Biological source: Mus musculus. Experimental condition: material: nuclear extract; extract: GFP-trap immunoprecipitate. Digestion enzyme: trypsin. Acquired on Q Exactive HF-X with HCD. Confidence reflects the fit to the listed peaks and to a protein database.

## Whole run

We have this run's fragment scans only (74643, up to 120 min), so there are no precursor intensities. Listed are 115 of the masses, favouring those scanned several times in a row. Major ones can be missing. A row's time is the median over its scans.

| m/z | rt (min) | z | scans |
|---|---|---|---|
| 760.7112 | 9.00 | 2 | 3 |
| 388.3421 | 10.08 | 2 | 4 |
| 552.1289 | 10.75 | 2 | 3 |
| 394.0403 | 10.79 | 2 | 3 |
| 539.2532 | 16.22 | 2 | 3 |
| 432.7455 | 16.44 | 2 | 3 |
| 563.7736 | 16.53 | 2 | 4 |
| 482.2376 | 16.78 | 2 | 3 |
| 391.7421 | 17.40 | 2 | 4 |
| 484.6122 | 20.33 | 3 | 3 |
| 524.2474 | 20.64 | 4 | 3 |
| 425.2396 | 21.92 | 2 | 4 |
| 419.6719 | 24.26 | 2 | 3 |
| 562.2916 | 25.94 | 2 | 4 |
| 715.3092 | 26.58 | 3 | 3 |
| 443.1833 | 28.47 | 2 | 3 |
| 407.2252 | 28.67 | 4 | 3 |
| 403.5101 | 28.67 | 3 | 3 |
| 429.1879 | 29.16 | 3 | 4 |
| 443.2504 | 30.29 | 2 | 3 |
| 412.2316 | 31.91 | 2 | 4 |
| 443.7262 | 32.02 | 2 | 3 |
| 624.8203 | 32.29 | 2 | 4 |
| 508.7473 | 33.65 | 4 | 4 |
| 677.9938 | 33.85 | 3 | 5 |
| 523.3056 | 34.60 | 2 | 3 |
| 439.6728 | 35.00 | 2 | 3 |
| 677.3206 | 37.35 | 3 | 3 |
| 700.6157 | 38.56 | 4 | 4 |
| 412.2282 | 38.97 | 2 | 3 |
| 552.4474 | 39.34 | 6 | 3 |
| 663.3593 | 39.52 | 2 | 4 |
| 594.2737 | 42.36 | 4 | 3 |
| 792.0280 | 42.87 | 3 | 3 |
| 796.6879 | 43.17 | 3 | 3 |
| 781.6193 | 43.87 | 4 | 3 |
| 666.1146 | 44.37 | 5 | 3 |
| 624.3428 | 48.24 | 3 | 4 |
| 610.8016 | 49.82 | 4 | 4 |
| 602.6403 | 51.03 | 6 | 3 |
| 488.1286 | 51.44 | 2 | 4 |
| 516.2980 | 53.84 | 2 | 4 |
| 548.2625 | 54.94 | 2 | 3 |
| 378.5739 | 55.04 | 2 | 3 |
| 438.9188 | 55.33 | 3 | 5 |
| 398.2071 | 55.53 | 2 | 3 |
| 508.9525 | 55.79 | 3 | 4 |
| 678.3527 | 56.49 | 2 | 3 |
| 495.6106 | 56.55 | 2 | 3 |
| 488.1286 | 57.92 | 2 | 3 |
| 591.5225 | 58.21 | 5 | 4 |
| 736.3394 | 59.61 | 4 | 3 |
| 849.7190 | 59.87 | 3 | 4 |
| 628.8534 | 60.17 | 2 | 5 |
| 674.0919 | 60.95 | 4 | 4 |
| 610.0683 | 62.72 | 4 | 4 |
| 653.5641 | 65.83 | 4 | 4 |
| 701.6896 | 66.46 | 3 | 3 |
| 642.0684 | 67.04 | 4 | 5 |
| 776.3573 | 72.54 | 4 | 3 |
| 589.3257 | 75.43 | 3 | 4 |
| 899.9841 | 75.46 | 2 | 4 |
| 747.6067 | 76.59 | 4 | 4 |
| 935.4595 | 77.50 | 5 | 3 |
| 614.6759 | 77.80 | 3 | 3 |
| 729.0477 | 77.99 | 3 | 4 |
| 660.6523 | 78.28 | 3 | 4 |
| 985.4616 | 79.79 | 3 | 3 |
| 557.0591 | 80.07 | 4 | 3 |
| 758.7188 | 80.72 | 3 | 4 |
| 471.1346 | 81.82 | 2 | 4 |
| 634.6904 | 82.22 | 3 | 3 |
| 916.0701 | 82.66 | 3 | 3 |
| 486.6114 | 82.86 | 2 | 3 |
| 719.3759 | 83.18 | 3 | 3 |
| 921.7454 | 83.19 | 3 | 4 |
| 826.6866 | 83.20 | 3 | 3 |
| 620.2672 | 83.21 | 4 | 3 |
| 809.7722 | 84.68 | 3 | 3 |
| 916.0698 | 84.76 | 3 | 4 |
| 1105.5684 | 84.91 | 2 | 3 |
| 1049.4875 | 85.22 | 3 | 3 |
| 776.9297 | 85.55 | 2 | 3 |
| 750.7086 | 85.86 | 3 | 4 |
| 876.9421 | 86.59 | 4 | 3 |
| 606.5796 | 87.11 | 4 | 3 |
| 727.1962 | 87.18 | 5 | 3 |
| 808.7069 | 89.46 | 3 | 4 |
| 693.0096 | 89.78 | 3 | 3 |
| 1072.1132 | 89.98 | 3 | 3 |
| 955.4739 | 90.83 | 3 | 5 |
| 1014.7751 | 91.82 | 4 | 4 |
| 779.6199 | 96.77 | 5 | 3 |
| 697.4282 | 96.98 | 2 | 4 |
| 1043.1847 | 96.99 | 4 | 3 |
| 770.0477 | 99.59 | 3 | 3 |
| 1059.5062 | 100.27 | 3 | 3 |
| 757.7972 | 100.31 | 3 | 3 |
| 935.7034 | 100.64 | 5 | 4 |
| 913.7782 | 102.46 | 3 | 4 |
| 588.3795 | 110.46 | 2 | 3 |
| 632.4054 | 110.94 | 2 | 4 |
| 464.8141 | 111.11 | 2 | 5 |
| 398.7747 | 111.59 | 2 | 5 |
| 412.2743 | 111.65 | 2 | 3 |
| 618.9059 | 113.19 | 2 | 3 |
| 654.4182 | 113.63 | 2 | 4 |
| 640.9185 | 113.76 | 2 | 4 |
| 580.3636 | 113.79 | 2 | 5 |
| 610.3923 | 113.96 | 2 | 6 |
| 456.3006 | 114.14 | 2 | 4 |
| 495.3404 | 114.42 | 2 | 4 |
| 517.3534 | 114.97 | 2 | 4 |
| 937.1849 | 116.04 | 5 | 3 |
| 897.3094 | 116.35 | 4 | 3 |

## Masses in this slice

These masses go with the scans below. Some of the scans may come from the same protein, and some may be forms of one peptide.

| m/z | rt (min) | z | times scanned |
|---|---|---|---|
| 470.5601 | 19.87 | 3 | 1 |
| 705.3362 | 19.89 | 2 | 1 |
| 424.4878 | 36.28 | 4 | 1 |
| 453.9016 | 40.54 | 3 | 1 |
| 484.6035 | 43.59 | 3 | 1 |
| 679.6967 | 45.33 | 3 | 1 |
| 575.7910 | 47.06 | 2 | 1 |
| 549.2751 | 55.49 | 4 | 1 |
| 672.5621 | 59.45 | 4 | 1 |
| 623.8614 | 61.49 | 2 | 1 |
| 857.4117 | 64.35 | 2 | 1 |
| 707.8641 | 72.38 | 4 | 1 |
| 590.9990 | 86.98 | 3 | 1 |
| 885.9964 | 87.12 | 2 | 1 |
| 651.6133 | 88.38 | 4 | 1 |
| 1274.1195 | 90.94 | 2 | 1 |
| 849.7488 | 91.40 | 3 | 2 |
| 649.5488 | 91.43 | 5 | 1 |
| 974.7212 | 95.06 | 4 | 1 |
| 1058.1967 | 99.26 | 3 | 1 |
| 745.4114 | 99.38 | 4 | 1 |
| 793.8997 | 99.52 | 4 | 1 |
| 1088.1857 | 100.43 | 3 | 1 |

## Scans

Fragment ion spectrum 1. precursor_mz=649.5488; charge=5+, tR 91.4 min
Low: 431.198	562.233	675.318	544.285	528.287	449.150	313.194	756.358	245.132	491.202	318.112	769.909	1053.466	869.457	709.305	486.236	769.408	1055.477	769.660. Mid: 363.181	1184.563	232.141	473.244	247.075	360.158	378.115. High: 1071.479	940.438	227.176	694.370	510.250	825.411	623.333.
Candidate peptides: no confident match
Seems to contain ions of: LLMDMALFMGR, 2+, precursor 649.33. Ions: 227.176 -> b2, 232.141 -> y2, 363.181 -> y3, 473.244 -> b4, 510.250 -> y4, 623.333 -> y5, 675.318 -> b6, 694.370 -> y6, 825.411 -> y7, 940.438 -> y8, 1071.479 -> y9, 1184.563 -> y10

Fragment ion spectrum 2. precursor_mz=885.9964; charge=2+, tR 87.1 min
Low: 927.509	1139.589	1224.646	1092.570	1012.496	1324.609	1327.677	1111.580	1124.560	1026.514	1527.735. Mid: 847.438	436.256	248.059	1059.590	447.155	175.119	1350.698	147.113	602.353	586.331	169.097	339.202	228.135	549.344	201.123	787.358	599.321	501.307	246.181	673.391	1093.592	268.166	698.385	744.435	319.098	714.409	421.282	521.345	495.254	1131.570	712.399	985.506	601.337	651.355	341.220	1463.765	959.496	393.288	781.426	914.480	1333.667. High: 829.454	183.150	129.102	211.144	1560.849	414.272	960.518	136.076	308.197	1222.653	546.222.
Candidate peptides:
* LPPLQYVLCAATSPAVK (almost certain, 99%)
Interpreted peaks: 829.454 -> y16++, 183.150 -> a2, 129.102 -> y1-H2O, 211.144 -> b2, 1560.849 -> y15, 414.272 -> y4, 960.518 -> y10, 136.076 -> imm(Y), 308.197 -> b3, 1222.653 -> y12, 847.438 -> y9, 436.256 -> internal PPLQ, 1059.590 -> y11, 1350.698 -> y13, 147.113 -> y1, 602.353 -> y6, 169.097 -> internal PA, 339.202 -> internal PLQ, 549.344 -> b5, 599.321 -> internal PPLQY, 501.307 -> y5, 246.181 -> y2, 673.391 -> y7, 268.166 -> internal PAV, 698.385 -> internal PPLQYV, 744.435 -> y8, 421.282 -> b4, 521.345 -> a5, 712.399 -> b6, 601.337 -> internal PLQYV, 393.288 -> a4, 1333.667 -> y13-NH3

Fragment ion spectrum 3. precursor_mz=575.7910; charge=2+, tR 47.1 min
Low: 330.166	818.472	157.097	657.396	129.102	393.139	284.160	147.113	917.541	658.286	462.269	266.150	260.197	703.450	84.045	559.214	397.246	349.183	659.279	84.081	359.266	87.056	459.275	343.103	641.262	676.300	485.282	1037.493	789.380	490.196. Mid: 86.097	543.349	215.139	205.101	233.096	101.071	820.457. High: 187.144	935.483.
Candidate peptides:
* LGDFQDLNTK (highly likely, 90%)
Interpreted peaks: 86.097 -> imm(L/I), 101.071 -> imm(Q), 129.102 -> y1-H2O, 147.113 -> y1, 658.286 -> b6-H2O, 84.045 -> imm(Q-NH3), 659.279 -> b6-NH3, 84.081 -> imm(K-NH3), 87.056 -> imm(N), 676.300 -> b6, 1037.493 -> y9, 789.380 -> b7

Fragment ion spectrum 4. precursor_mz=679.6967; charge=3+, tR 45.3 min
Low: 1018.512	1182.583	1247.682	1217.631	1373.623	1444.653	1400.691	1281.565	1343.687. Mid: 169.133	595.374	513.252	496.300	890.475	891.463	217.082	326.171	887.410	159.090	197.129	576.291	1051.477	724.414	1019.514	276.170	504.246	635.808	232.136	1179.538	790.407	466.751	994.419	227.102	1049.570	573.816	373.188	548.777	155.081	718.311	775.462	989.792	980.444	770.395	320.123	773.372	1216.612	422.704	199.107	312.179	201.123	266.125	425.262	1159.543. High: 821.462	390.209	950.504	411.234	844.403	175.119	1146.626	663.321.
Candidate peptides:
* [Acetyl]-AFKDTGKTPVEPEVAIHR (almost certain, 99%)
Interpreted peaks: 821.462 -> y7, 950.504 -> y8, 411.234 -> y7++, 175.119 -> y1, 1146.626 -> y10, 169.133 -> internal PV-CO, 595.374 -> y5, 496.300 -> y4, 891.463 -> b8, 217.082 -> internal DT, 326.171 -> internal PVE, 197.129 -> internal PV, 724.414 -> y6, 276.170 -> internal FK, 504.246 -> b4, 790.407 -> b7, 466.751 -> y8-H2O++, 227.102 -> internal EP, 1049.570 -> y9, 573.816 -> y10++, 773.372 -> b7-NH3, 1216.612 -> b11, 199.107 -> internal TP, 312.179 -> y2, 425.262 -> y3, 1247.682 -> y11

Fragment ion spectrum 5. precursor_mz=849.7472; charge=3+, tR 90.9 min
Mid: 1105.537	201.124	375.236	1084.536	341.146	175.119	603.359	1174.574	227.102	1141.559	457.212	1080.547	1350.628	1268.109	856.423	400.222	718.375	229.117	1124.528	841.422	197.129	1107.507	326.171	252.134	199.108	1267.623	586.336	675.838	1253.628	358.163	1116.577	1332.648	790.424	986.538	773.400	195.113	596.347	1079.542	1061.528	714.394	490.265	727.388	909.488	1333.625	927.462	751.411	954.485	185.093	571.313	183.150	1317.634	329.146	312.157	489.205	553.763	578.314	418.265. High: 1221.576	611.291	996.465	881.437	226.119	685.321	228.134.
Candidate peptides:
* VQATPVMELDLEPQDYDLDISR (almost certain, 99%)
Interpreted peaks: 1221.576 -> y10, 611.291 -> y10++, 996.465 -> y8, 881.437 -> y7, 226.119 -> internal PQ, 685.321 -> internal PVMELD, 228.134 -> b2, 201.124 -> internal IS, 375.236 -> y3, 1084.536 -> b10, 341.146 -> internal PQD, 175.119 -> y1, 227.102 -> internal EP, 457.212 -> internal PVME, 1350.628 -> y11, 856.423 -> b8, 400.222 -> b4, 718.375 -> y6, 229.117 -> internal LD, 1124.528 -> y9, 197.129 -> internal PV, 1107.507 -> y9-NH3, 199.108 -> internal TP, 358.163 -> internal ELD, 596.347 -> b6, 490.265 -> y4, 727.388 -> b7, 489.205 -> internal MELD, 553.763 -> y9-H2O++

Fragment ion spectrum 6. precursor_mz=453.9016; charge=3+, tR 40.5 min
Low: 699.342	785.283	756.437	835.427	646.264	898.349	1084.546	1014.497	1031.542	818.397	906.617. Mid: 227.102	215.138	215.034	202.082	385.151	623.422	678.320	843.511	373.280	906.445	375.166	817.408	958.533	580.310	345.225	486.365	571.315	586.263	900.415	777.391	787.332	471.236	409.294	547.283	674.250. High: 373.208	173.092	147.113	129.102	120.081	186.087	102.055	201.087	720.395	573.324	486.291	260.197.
Candidate peptides:
* AESNDGYHIILK (almost certain, 99%)
Interpreted peaks: 173.092 -> a2, 147.113 -> y1, 129.102 -> y1-H2O, 102.055 -> imm(E), 201.087 -> b2, 260.197 -> y2, 623.422 -> y5, 843.511 -> y7, 373.280 -> y3, 958.533 -> y8, 580.310 -> y10++, 486.365 -> y4, 471.236 -> internal GYHI
Likely interfering peptide: ANFSLPEK, 2+, precursor 453.24. Ions: 186.087 -> b2, 373.208 -> y3, 486.291 -> y4, 573.324 -> y5, 720.395 -> y6

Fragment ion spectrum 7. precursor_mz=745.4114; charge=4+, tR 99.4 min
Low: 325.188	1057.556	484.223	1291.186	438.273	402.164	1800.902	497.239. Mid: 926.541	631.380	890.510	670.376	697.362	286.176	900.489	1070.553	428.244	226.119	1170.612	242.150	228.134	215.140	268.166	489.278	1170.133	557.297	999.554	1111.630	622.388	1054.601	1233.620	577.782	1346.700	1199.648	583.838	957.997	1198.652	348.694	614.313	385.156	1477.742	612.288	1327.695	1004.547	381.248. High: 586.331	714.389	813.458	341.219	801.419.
Candidate peptides:
* AITIAGIP[Oxidation]QSIIE[Dehydrated]CVKQICVVMLESPPK (less likely, 35%)
Interpreted peaks: 341.219 -> y3, 801.419 -> y7, 670.376 -> y6, 286.176 -> b3, 900.489 -> y8, 428.244 -> y4, 242.150 -> internal IAG, 268.166 -> b3-H2O, 557.297 -> y5, 999.554 -> y9, 622.388 -> b7-H2O, 381.248 -> b4-H2O

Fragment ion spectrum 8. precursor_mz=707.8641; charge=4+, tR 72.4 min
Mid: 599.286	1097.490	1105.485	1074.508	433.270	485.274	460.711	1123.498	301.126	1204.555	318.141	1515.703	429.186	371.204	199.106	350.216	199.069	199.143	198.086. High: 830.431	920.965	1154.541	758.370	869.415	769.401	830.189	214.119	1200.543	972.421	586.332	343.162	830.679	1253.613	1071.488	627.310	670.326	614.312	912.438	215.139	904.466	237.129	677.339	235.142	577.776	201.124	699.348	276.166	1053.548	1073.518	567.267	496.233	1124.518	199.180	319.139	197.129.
Candidate peptides:
* YQHGIAVIGNFLYVVGGQSNYDTKGK (highly likely, 90%)
Interpreted peaks: 1154.541 -> y11, 758.370 -> y14++, 769.401 -> b7, 214.119 -> internal VGG, 1253.613 -> y12, 627.310 -> y12++, 670.326 -> b6, 912.438 -> y8, 577.776 -> y11++, 1053.548 -> b10, 319.139 -> internal GNF, 599.286 -> b5, 433.270 -> y4, 429.186 -> b3

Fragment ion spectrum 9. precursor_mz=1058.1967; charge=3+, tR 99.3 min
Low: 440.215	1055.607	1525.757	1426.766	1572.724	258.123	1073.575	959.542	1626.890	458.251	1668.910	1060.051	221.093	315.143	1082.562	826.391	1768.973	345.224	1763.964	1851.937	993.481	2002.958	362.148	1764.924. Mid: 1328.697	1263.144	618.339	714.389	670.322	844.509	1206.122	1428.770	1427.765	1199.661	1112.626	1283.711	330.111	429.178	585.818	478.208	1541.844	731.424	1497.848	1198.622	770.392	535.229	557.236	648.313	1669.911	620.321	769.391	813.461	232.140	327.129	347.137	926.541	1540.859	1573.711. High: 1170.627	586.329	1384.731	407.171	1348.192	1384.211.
Candidate peptides:
* GYWAGLDASAQTTSHELTIPNDLIGCIIGR (almost certain, 99%)
Interpreted peaks: 1170.627 -> y11, 407.171 -> b3, 1348.192 -> y26++, 1263.144 -> y24++, 618.339 -> y6, 714.389 -> y7-NH3, 844.509 -> y8, 1283.711 -> y12, 585.818 -> y11++, 478.208 -> b4, 731.424 -> y7, 1497.848 -> y14, 535.229 -> b5, 648.313 -> b6, 620.321 -> a6, 232.140 -> y2, 327.129 -> internal PND, 440.215 -> internal IPND, 258.123 -> internal WA, 1073.575 -> y10, 959.542 -> y9, 1626.890 -> y15, 221.093 -> b2, 315.143 -> internal WAG, 1082.562 -> y20-NH3++, 345.224 -> y3, 1763.964 -> y16, 2002.958 -> b19

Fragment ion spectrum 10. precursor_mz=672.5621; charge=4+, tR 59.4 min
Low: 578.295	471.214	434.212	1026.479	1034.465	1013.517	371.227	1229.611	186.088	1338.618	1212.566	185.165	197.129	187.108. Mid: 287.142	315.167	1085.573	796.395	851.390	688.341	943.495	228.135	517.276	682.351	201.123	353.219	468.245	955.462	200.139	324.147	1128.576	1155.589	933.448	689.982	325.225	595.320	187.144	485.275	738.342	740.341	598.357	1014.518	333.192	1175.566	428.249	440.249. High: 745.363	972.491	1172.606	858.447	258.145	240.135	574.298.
Candidate peptides:
* [Acetyl]-MLFWHTQPEHYNQHNSGSYLR (almost certain, 99%)
Interpreted peaks: 287.142 -> b2, 796.395 -> y7, 851.390 -> y14++, 682.351 -> y6, 933.448 -> y8, 689.982 -> y17+++, 595.320 -> y5, 738.342 -> y12++, 1175.566 -> y10, 578.295 -> y5-NH3, 434.212 -> b3, 1034.465 -> y17++, 1338.618 -> y11

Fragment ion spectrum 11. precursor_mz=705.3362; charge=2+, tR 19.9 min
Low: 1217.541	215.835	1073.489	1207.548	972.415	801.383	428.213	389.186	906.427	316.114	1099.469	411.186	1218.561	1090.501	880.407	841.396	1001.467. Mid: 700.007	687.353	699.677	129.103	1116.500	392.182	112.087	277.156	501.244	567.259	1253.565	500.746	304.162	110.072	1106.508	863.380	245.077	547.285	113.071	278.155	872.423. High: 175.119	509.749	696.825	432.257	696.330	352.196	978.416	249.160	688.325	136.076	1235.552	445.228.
Candidate peptides:
* YLDEADRDKER (almost certain, 99%)
Interpreted peaks: 175.119 -> y1, 509.749 -> y8++, 696.825 -> parent-NH3++, 432.257 -> y3, 696.330 -> parent-H2O++, 352.196 -> y5++, 978.416 -> b8, 249.160 -> a2, 136.076 -> imm(Y), 1235.552 -> b10, 445.228 -> y7++, 1116.500 -> y9-NH3, 392.182 -> b3, 112.087 -> imm(R-NH3), 277.156 -> b2, 501.244 -> y8-H2O++ isotope, 567.259 -> y9++, 500.746 -> y8-H2O++, 304.162 -> y2, 1106.508 -> b9, 863.380 -> b7, 245.077 -> internal DE, 547.285 -> y4, 872.423 -> y7-NH3, 1217.541 -> b10-H2O, 801.383 -> y6-NH3, 316.114 -> internal DEA, 1001.467 -> y8-NH3

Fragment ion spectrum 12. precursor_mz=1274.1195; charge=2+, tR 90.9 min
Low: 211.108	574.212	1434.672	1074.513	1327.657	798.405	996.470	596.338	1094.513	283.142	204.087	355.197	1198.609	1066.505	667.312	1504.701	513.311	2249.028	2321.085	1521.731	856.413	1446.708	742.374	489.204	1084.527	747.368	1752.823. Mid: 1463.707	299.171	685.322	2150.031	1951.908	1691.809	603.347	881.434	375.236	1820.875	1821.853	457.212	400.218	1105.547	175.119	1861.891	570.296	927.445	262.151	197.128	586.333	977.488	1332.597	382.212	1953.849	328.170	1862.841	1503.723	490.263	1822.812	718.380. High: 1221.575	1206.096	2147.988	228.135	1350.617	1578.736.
Same neutral mass as scan 5, in a different charge state and at about the same time. The peaks in common include that scan's y1, y3, y4, y6, y7, y8, y10 and y11.
Candidate peptides:
* VQATPVMELDLEPQDYDLDISR (almost certain, 99%)
Interpreted peaks: 1221.575 -> y10, 2147.988 -> y18, 228.135 -> b2, 1350.617 -> y11, 1578.736 -> y13, 1463.707 -> y12, 299.171 -> b3, 685.322 -> internal PVMELD, 1951.908 -> y16, 1691.809 -> y14, 603.347 -> y5, 881.434 -> y7, 375.236 -> y3, 1820.875 -> y15, 457.212 -> internal PVME, 400.218 -> b4, 175.119 -> y1, 570.296 -> internal PVMEL, 262.151 -> y2, 197.128 -> internal PV, 1332.597 -> y11-H2O, 382.212 -> b4-H2O, 328.170 -> internal PVM, 490.263 -> y4, 718.380 -> y6, 211.108 -> b2-NH3, 1074.513 -> y18++, 996.470 -> y8, 596.338 -> b6, 1066.505 -> b10-H2O, 667.312 -> y11-NH3++, 2249.028 -> y19, 856.413 -> b8, 489.204 -> internal MELD, 1084.527 -> b10

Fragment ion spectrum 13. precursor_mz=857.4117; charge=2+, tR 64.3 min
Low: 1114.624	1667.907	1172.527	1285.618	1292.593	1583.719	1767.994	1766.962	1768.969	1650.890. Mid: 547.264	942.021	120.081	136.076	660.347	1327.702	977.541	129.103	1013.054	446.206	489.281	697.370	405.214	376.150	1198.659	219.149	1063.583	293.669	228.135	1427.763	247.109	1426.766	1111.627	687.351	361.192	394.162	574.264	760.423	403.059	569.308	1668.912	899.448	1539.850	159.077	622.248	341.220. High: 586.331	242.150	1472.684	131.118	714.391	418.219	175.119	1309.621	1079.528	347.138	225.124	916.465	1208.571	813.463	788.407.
Candidate peptides:
* LQYTEYQQLEGWR (almost certain, 99%)
Interpreted peaks: 242.150 -> b2, 1472.684 -> y11, 418.219 -> y3, 175.119 -> y1, 1309.621 -> y10, 1079.528 -> y8, 225.124 -> b2-NH3, 916.465 -> y7, 1208.571 -> y9, 788.407 -> y6, 547.264 -> y4, 136.076 -> imm(Y), 660.347 -> y5, 405.214 -> b3, 376.150 -> internal YTE-H2O, 394.162 -> internal YTE, 1292.593 -> y10-NH3, 1583.719 -> y12-NH3

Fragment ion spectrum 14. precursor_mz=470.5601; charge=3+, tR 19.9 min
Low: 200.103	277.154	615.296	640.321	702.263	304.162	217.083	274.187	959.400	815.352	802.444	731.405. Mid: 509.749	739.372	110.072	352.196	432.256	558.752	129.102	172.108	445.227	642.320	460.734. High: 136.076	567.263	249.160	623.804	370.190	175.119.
Same neutral mass as scan 11, at another charge and at about the same time. Shared peaks include that scan's b2, y1, y2, y3, y5++, y7++, y8++ and y9++.
Candidate peptides:
* YLDEADRDKER (almost certain, 99%)
Interpreted peaks: 136.076 -> imm(Y), 567.263 -> y9++, 249.160 -> a2, 623.804 -> y10++, 175.119 -> y1, 509.749 -> y8++, 352.196 -> y5++, 432.256 -> y3, 558.752 -> y9-NH3++, 445.227 -> y7++, 277.154 -> b2, 615.296 -> y10-NH3++, 304.162 -> y2

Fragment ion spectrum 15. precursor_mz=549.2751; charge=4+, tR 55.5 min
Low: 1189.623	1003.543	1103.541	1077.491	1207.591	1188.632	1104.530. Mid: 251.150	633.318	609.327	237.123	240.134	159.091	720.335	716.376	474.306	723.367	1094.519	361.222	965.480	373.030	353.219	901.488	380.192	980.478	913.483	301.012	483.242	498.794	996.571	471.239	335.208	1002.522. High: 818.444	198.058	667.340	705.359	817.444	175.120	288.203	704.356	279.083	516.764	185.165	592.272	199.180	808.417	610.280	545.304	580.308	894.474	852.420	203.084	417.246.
Candidate peptides:
* LHEETLTYLNQGQSYEIR (almost certain, 99%)
Interpreted peaks: 667.340 -> y5, 705.359 -> b6-H2O, 175.120 -> y1, 288.203 -> y2, 592.272 -> b5-H2O, 610.280 -> b5, 580.308 -> y4, 852.420 -> y7, 417.246 -> y3, 251.150 -> b2, 723.367 -> b6, 1094.519 -> y9, 380.192 -> b3, 980.478 -> y8, 1077.491 -> y9-NH3
Likely interfering peptide: M[Oxidation]MLDDIVSR, 2+, precursor 548.26. Ions: 279.083 -> b2, 361.222 -> y3, 474.306 -> y4, 704.356 -> y6, 817.444 -> y7

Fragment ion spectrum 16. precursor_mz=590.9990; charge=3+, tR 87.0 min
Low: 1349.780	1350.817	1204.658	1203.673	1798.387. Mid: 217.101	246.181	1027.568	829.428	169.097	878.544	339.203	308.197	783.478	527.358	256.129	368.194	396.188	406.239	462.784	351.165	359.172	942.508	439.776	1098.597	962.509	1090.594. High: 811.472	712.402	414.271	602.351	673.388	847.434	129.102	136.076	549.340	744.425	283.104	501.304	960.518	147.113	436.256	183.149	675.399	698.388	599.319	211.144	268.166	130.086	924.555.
Same neutral mass as scan 2, at another charge and at about the same time. Shared peaks include scan 2's y2, y4, y5, y6, y7, y8, y9 and y10.
Candidate peptides:
* LPPLQYVLCAATSPAVK (almost certain, 98%)
Interpreted peaks: 811.472 -> b7, 712.402 -> b6, 414.271 -> y4, 602.351 -> y6, 673.388 -> y7, 847.434 -> y9, 129.102 -> y1-H2O, 136.076 -> imm(Y), 549.340 -> b5, 744.425 -> y8, 501.304 -> y5, 960.518 -> y10, 147.113 -> y1, 436.256 -> internal PPLQ, 183.149 -> a2, 698.388 -> internal PPLQYV, 599.319 -> internal PPLQY, 211.144 -> b2, 268.166 -> internal PAV, 130.086 -> y1-NH3, 924.555 -> b8, 217.101 -> internal LC, 246.181 -> y2, 1027.568 -> b9, 829.428 -> y9-H2O, 169.097 -> internal PA, 339.203 -> internal PLQ, 308.197 -> b3, 783.478 -> a7, 256.129 -> internal SPA, 359.172 -> internal LCAA, 942.508 -> y10-H2O, 1098.597 -> b10

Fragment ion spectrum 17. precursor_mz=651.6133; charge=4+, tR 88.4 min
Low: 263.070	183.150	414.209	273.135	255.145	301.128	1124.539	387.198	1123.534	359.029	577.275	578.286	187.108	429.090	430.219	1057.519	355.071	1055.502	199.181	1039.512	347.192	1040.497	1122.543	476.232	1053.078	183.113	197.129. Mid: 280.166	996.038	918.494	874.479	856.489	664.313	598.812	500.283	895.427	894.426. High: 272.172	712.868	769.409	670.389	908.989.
Candidate peptides:
* WSRPGDRILDIDIPLSVGILDPR (highly likely, 90%)
Interpreted peaks: 272.172 -> y2, 712.868 -> b12++, 769.409 -> b13++, 670.389 -> y6, 908.989 -> b16-H2O++, 996.038 -> b18++, 874.479 -> b15++, 856.489 -> y8, 598.812 -> b10++, 500.283 -> y4, 255.145 -> y2-NH3, 387.198 -> y3, 187.108 -> internal SV, 430.219 -> b3
Likely interfering peptide: NWLGNEIEVMVSTEEAK, 3+, precursor 650.32. Ions: 301.128 -> b2, 347.192 -> y3, 476.232 -> y4, 664.313 -> y6, 894.426 -> y8, 1122.543 -> y10

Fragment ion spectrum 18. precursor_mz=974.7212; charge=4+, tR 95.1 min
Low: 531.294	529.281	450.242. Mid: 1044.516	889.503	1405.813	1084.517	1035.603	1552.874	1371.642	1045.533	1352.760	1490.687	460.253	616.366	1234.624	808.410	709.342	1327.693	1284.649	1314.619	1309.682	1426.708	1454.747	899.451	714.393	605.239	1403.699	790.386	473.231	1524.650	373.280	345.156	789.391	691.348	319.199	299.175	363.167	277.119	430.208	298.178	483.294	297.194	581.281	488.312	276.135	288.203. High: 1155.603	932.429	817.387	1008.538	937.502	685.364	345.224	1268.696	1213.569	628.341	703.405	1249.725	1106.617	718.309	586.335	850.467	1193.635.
Candidate peptides:
* FSQFCWLFASFSGADLLKM[Oxidation]SRDDLVQVCGPADGIR (about even, 60%)
Interpreted peaks: 685.364 -> y7, 345.224 -> y3, 628.341 -> y6, 460.253 -> y4, 345.156 -> b3-H2O, 363.167 -> b3, 288.203 -> y2, 531.294 -> y5

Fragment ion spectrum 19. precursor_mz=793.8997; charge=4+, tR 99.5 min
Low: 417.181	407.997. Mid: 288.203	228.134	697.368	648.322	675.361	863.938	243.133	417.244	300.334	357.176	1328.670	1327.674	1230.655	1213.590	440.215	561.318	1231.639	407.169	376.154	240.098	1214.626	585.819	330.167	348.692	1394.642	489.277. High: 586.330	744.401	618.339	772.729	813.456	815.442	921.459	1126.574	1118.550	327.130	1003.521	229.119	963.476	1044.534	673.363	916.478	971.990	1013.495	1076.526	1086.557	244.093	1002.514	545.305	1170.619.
The same neutral mass as scan 9, in a different charge state and at about the same time. Recurring here: that scan's b3, b6, y6, y11 and y11++.
Candidate peptides:
* GYWAGLDASAQTTSHELTIPNDLIGCIIGR (about even, 60%)
Interpreted peaks: 618.339 -> y6, 1126.574 -> y21++, 1170.619 -> y11, 648.322 -> b6, 561.318 -> y5, 407.169 -> b3, 585.819 -> y11++

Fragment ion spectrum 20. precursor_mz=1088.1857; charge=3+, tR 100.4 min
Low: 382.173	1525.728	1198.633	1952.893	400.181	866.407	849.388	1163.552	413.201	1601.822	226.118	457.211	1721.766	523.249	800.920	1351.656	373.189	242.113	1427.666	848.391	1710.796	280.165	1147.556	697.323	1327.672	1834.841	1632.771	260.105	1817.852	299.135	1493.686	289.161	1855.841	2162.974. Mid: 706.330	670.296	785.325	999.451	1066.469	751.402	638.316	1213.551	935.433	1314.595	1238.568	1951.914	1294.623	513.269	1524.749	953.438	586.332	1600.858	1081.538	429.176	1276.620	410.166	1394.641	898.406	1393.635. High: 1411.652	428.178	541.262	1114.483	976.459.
Candidate peptides:
* QMLTSSFASM[Oxidation]PLPGSGEIPTVDTIDSYMNR via the M+1 peak (more likely than not, 70%)
* QMLTSSFASMP[Oxidation]LPGSGEIPTVDTIDSYMNR via the M+1 peak (less likely, 10%)
* QMLTSSFASMPLP[Oxidation]GSGEIPTVDTIDSYMNR via the M+1 peak (less likely, 10%)
Positional isomers that this scan does not fully resolve.
Interpreted peaks, assuming the first: 1411.652 -> y12, 428.178 -> internal PGSGE, 541.262 -> internal PGSGEI, 1114.483 -> y9, 976.459 -> y18++, 706.330 -> y12++, 670.296 -> y5, 785.325 -> y6, 999.451 -> y8, 1213.551 -> y10, 935.433 -> b9-H2O, 1314.595 -> y11, 1951.914 -> y18, 953.438 -> b9, 1394.641 -> y26++, 898.406 -> y7, 1393.635 -> y12-H2O, 866.407 -> b8, 849.388 -> b8-NH3, 413.201 -> internal PTVD, 457.211 -> b4-NH3, 373.189 -> b3, 242.113 -> internal PGS, 848.391 -> b8-H2O, 1710.796 -> y15, 697.323 -> y12-H2O++, 260.105 -> b2, 299.135 -> internal PGSG, 289.161 -> y2

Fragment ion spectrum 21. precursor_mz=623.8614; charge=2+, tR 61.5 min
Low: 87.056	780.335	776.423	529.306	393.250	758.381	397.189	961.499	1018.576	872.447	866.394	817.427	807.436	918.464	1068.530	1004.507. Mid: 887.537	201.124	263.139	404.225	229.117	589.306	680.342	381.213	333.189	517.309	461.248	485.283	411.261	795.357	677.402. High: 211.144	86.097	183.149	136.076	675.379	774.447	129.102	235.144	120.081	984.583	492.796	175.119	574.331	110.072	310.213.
Candidate peptides:
* YVPLVTGLASAR (almost certain, 99%)
Interpreted peaks: 211.144 -> internal PL, 86.097 -> imm(L/I), 183.149 -> internal PL-CO, 136.076 -> imm(Y), 675.379 -> y7, 774.447 -> y8, 235.144 -> a2, 984.583 -> y10, 492.796 -> y10++, 175.119 -> y1, 574.331 -> y6, 310.213 -> internal VPL, 887.537 -> y9, 201.124 -> internal VT, 263.139 -> b2, 404.225 -> y4, 333.189 -> y3, 517.309 -> y5, 411.261 -> internal PLVT

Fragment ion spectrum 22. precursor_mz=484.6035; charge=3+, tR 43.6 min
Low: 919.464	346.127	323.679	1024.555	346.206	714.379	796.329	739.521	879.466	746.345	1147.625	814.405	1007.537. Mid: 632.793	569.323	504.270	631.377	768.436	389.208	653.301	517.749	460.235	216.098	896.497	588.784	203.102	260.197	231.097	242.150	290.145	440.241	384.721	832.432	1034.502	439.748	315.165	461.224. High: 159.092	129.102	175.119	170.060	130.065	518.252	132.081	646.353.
Candidate peptides:
* NTVLQQHLETLR (almost certain, 99%)
Interpreted peaks: 175.119 -> y1, 569.323 -> y9++, 504.270 -> y8-NH3++, 631.377 -> y5, 768.436 -> y6, 216.098 -> b2, 896.497 -> y7, 440.241 -> y7-NH3++, 384.721 -> y6++, 439.748 -> y7-H2O++, 315.165 -> b3, 1024.555 -> y8, 879.466 -> y7-NH3

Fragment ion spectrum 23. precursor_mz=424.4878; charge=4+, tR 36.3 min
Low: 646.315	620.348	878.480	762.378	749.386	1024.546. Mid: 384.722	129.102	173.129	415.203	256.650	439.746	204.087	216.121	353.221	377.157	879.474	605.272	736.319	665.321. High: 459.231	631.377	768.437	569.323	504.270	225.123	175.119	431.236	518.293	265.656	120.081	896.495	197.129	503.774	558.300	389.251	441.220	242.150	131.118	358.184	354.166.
Compared with scan 22, this peptide measures about 243.13 Da heavier. Shared peaks include that scan's y1, y5, y6, y6++, y7, y8 and y9++. Shifted by that mass: scan 22's b2 to 459.231 (b4 here), b3 to 558.300 (b5 here).
Candidate peptides:
* SRNTVLQQHLETLR (almost certain, 99%)
Interpreted peaks: 459.231 -> b4, 631.377 -> y5, 768.437 -> y6, 569.323 -> y9++, 504.270 -> y8-NH3++, 175.119 -> y1, 431.236 -> a4, 518.293 -> y4, 896.495 -> y7, 503.774 -> y8-H2O++, 558.300 -> b5, 389.251 -> y3, 441.220 -> b4-H2O, 242.150 -> internal LQ, 358.184 -> b3, 384.722 -> y6++, 439.746 -> y7-H2O++, 879.474 -> y7-NH3, 878.480 -> y7-H2O, 1024.546 -> y8

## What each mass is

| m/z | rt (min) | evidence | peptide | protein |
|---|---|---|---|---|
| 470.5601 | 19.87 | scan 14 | YLDEADRDKER | Hmg20a |
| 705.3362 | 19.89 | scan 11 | YLDEADRDKER | Hmg20a |
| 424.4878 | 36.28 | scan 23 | SRNTVLQQHLETLR | Hmg20a |
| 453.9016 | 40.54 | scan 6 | AESNDGYHIILK | Tfcp2l1 |
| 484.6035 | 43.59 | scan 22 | NTVLQQHLETLR | Hmg20a |
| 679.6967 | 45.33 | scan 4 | [Acetyl]-AFKDTGKTPVEPEVAIHR | Rps20 |
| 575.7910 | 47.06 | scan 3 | LGDFQDLNTK | Tfcp2l1 |
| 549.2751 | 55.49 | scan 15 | LHEETLTYLNQGQSYEIR | Tfcp2l1 |
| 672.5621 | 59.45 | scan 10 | [Acetyl]-MLFWHTQPEHYNQHNSGSYLR | Tfcp2l1 |
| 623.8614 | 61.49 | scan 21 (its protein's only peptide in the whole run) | YVPLVTGLASAR | Fbxo38 (rests on one peptide) |
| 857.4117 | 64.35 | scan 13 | LQYTEYQQLEGWR | Tfcp2l1 |
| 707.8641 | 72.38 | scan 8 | YQHGIAVIGNFLYVVGGQSNYDTKGK | Klhl13 (or a close relative) |
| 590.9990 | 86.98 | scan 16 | LPPLQYVLCAATSPAVK | Tfcp2l1 |
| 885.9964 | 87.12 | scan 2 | LPPLQYVLCAATSPAVK | Tfcp2l1 |
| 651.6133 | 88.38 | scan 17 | WSRPGDRILDIDIPLSVGILDPR | Tfcp2l1 |
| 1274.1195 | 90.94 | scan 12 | VQATPVMELDLEPQDYDLDISR | Plekha7 (or a close relative) |
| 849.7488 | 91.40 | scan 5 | VQATPVMELDLEPQDYDLDISR | Plekha7 (or a close relative) |
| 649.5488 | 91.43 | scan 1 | unknown | - |
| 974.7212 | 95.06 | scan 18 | FSQFCWLFASFSGADLLKM[Oxidation]SRDDLVQVCGPADGIR (uncertain) | Tfcp2l1, if the peptide is right |
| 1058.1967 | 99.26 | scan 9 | GYWAGLDASAQTTSHELTIPNDLIGCIIGR | Pcbp2 |
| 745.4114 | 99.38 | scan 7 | AITIAGIP[Oxidation]QSIIE[Dehydrated]CVKQICVVMLESPPK (only a guess) | Pcbp2, if the peptide is right |
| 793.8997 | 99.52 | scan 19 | GYWAGLDASAQTTSHELTIPNDLIGCIIGR (uncertain) | Pcbp2, if the peptide is right |
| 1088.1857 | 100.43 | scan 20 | QMLTSSFASM[Oxidation]PLPGSGEIPTVDTIDSYMNR via the M+1 peak (site uncertain) | Hmg20a |

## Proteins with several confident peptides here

- Scans 2, 3, 6, 10, 13, 15, 16 and 17: 7 peptides of Transcription factor CP2-like protein 1 (Tfcp2l1, Q3UNW5). These scans cover residues 1-21, 44-78, 85-94, 109-144 and 465-476 of its 479 residues. Scan 18 may belong here too.
- Scans 11, 14, 20, 22 and 23: 4 peptides of High mobility group protein 20A (Hmg20a, Q9DC33). These scans cover residues 151-161 and 275-318 of its 346 residues.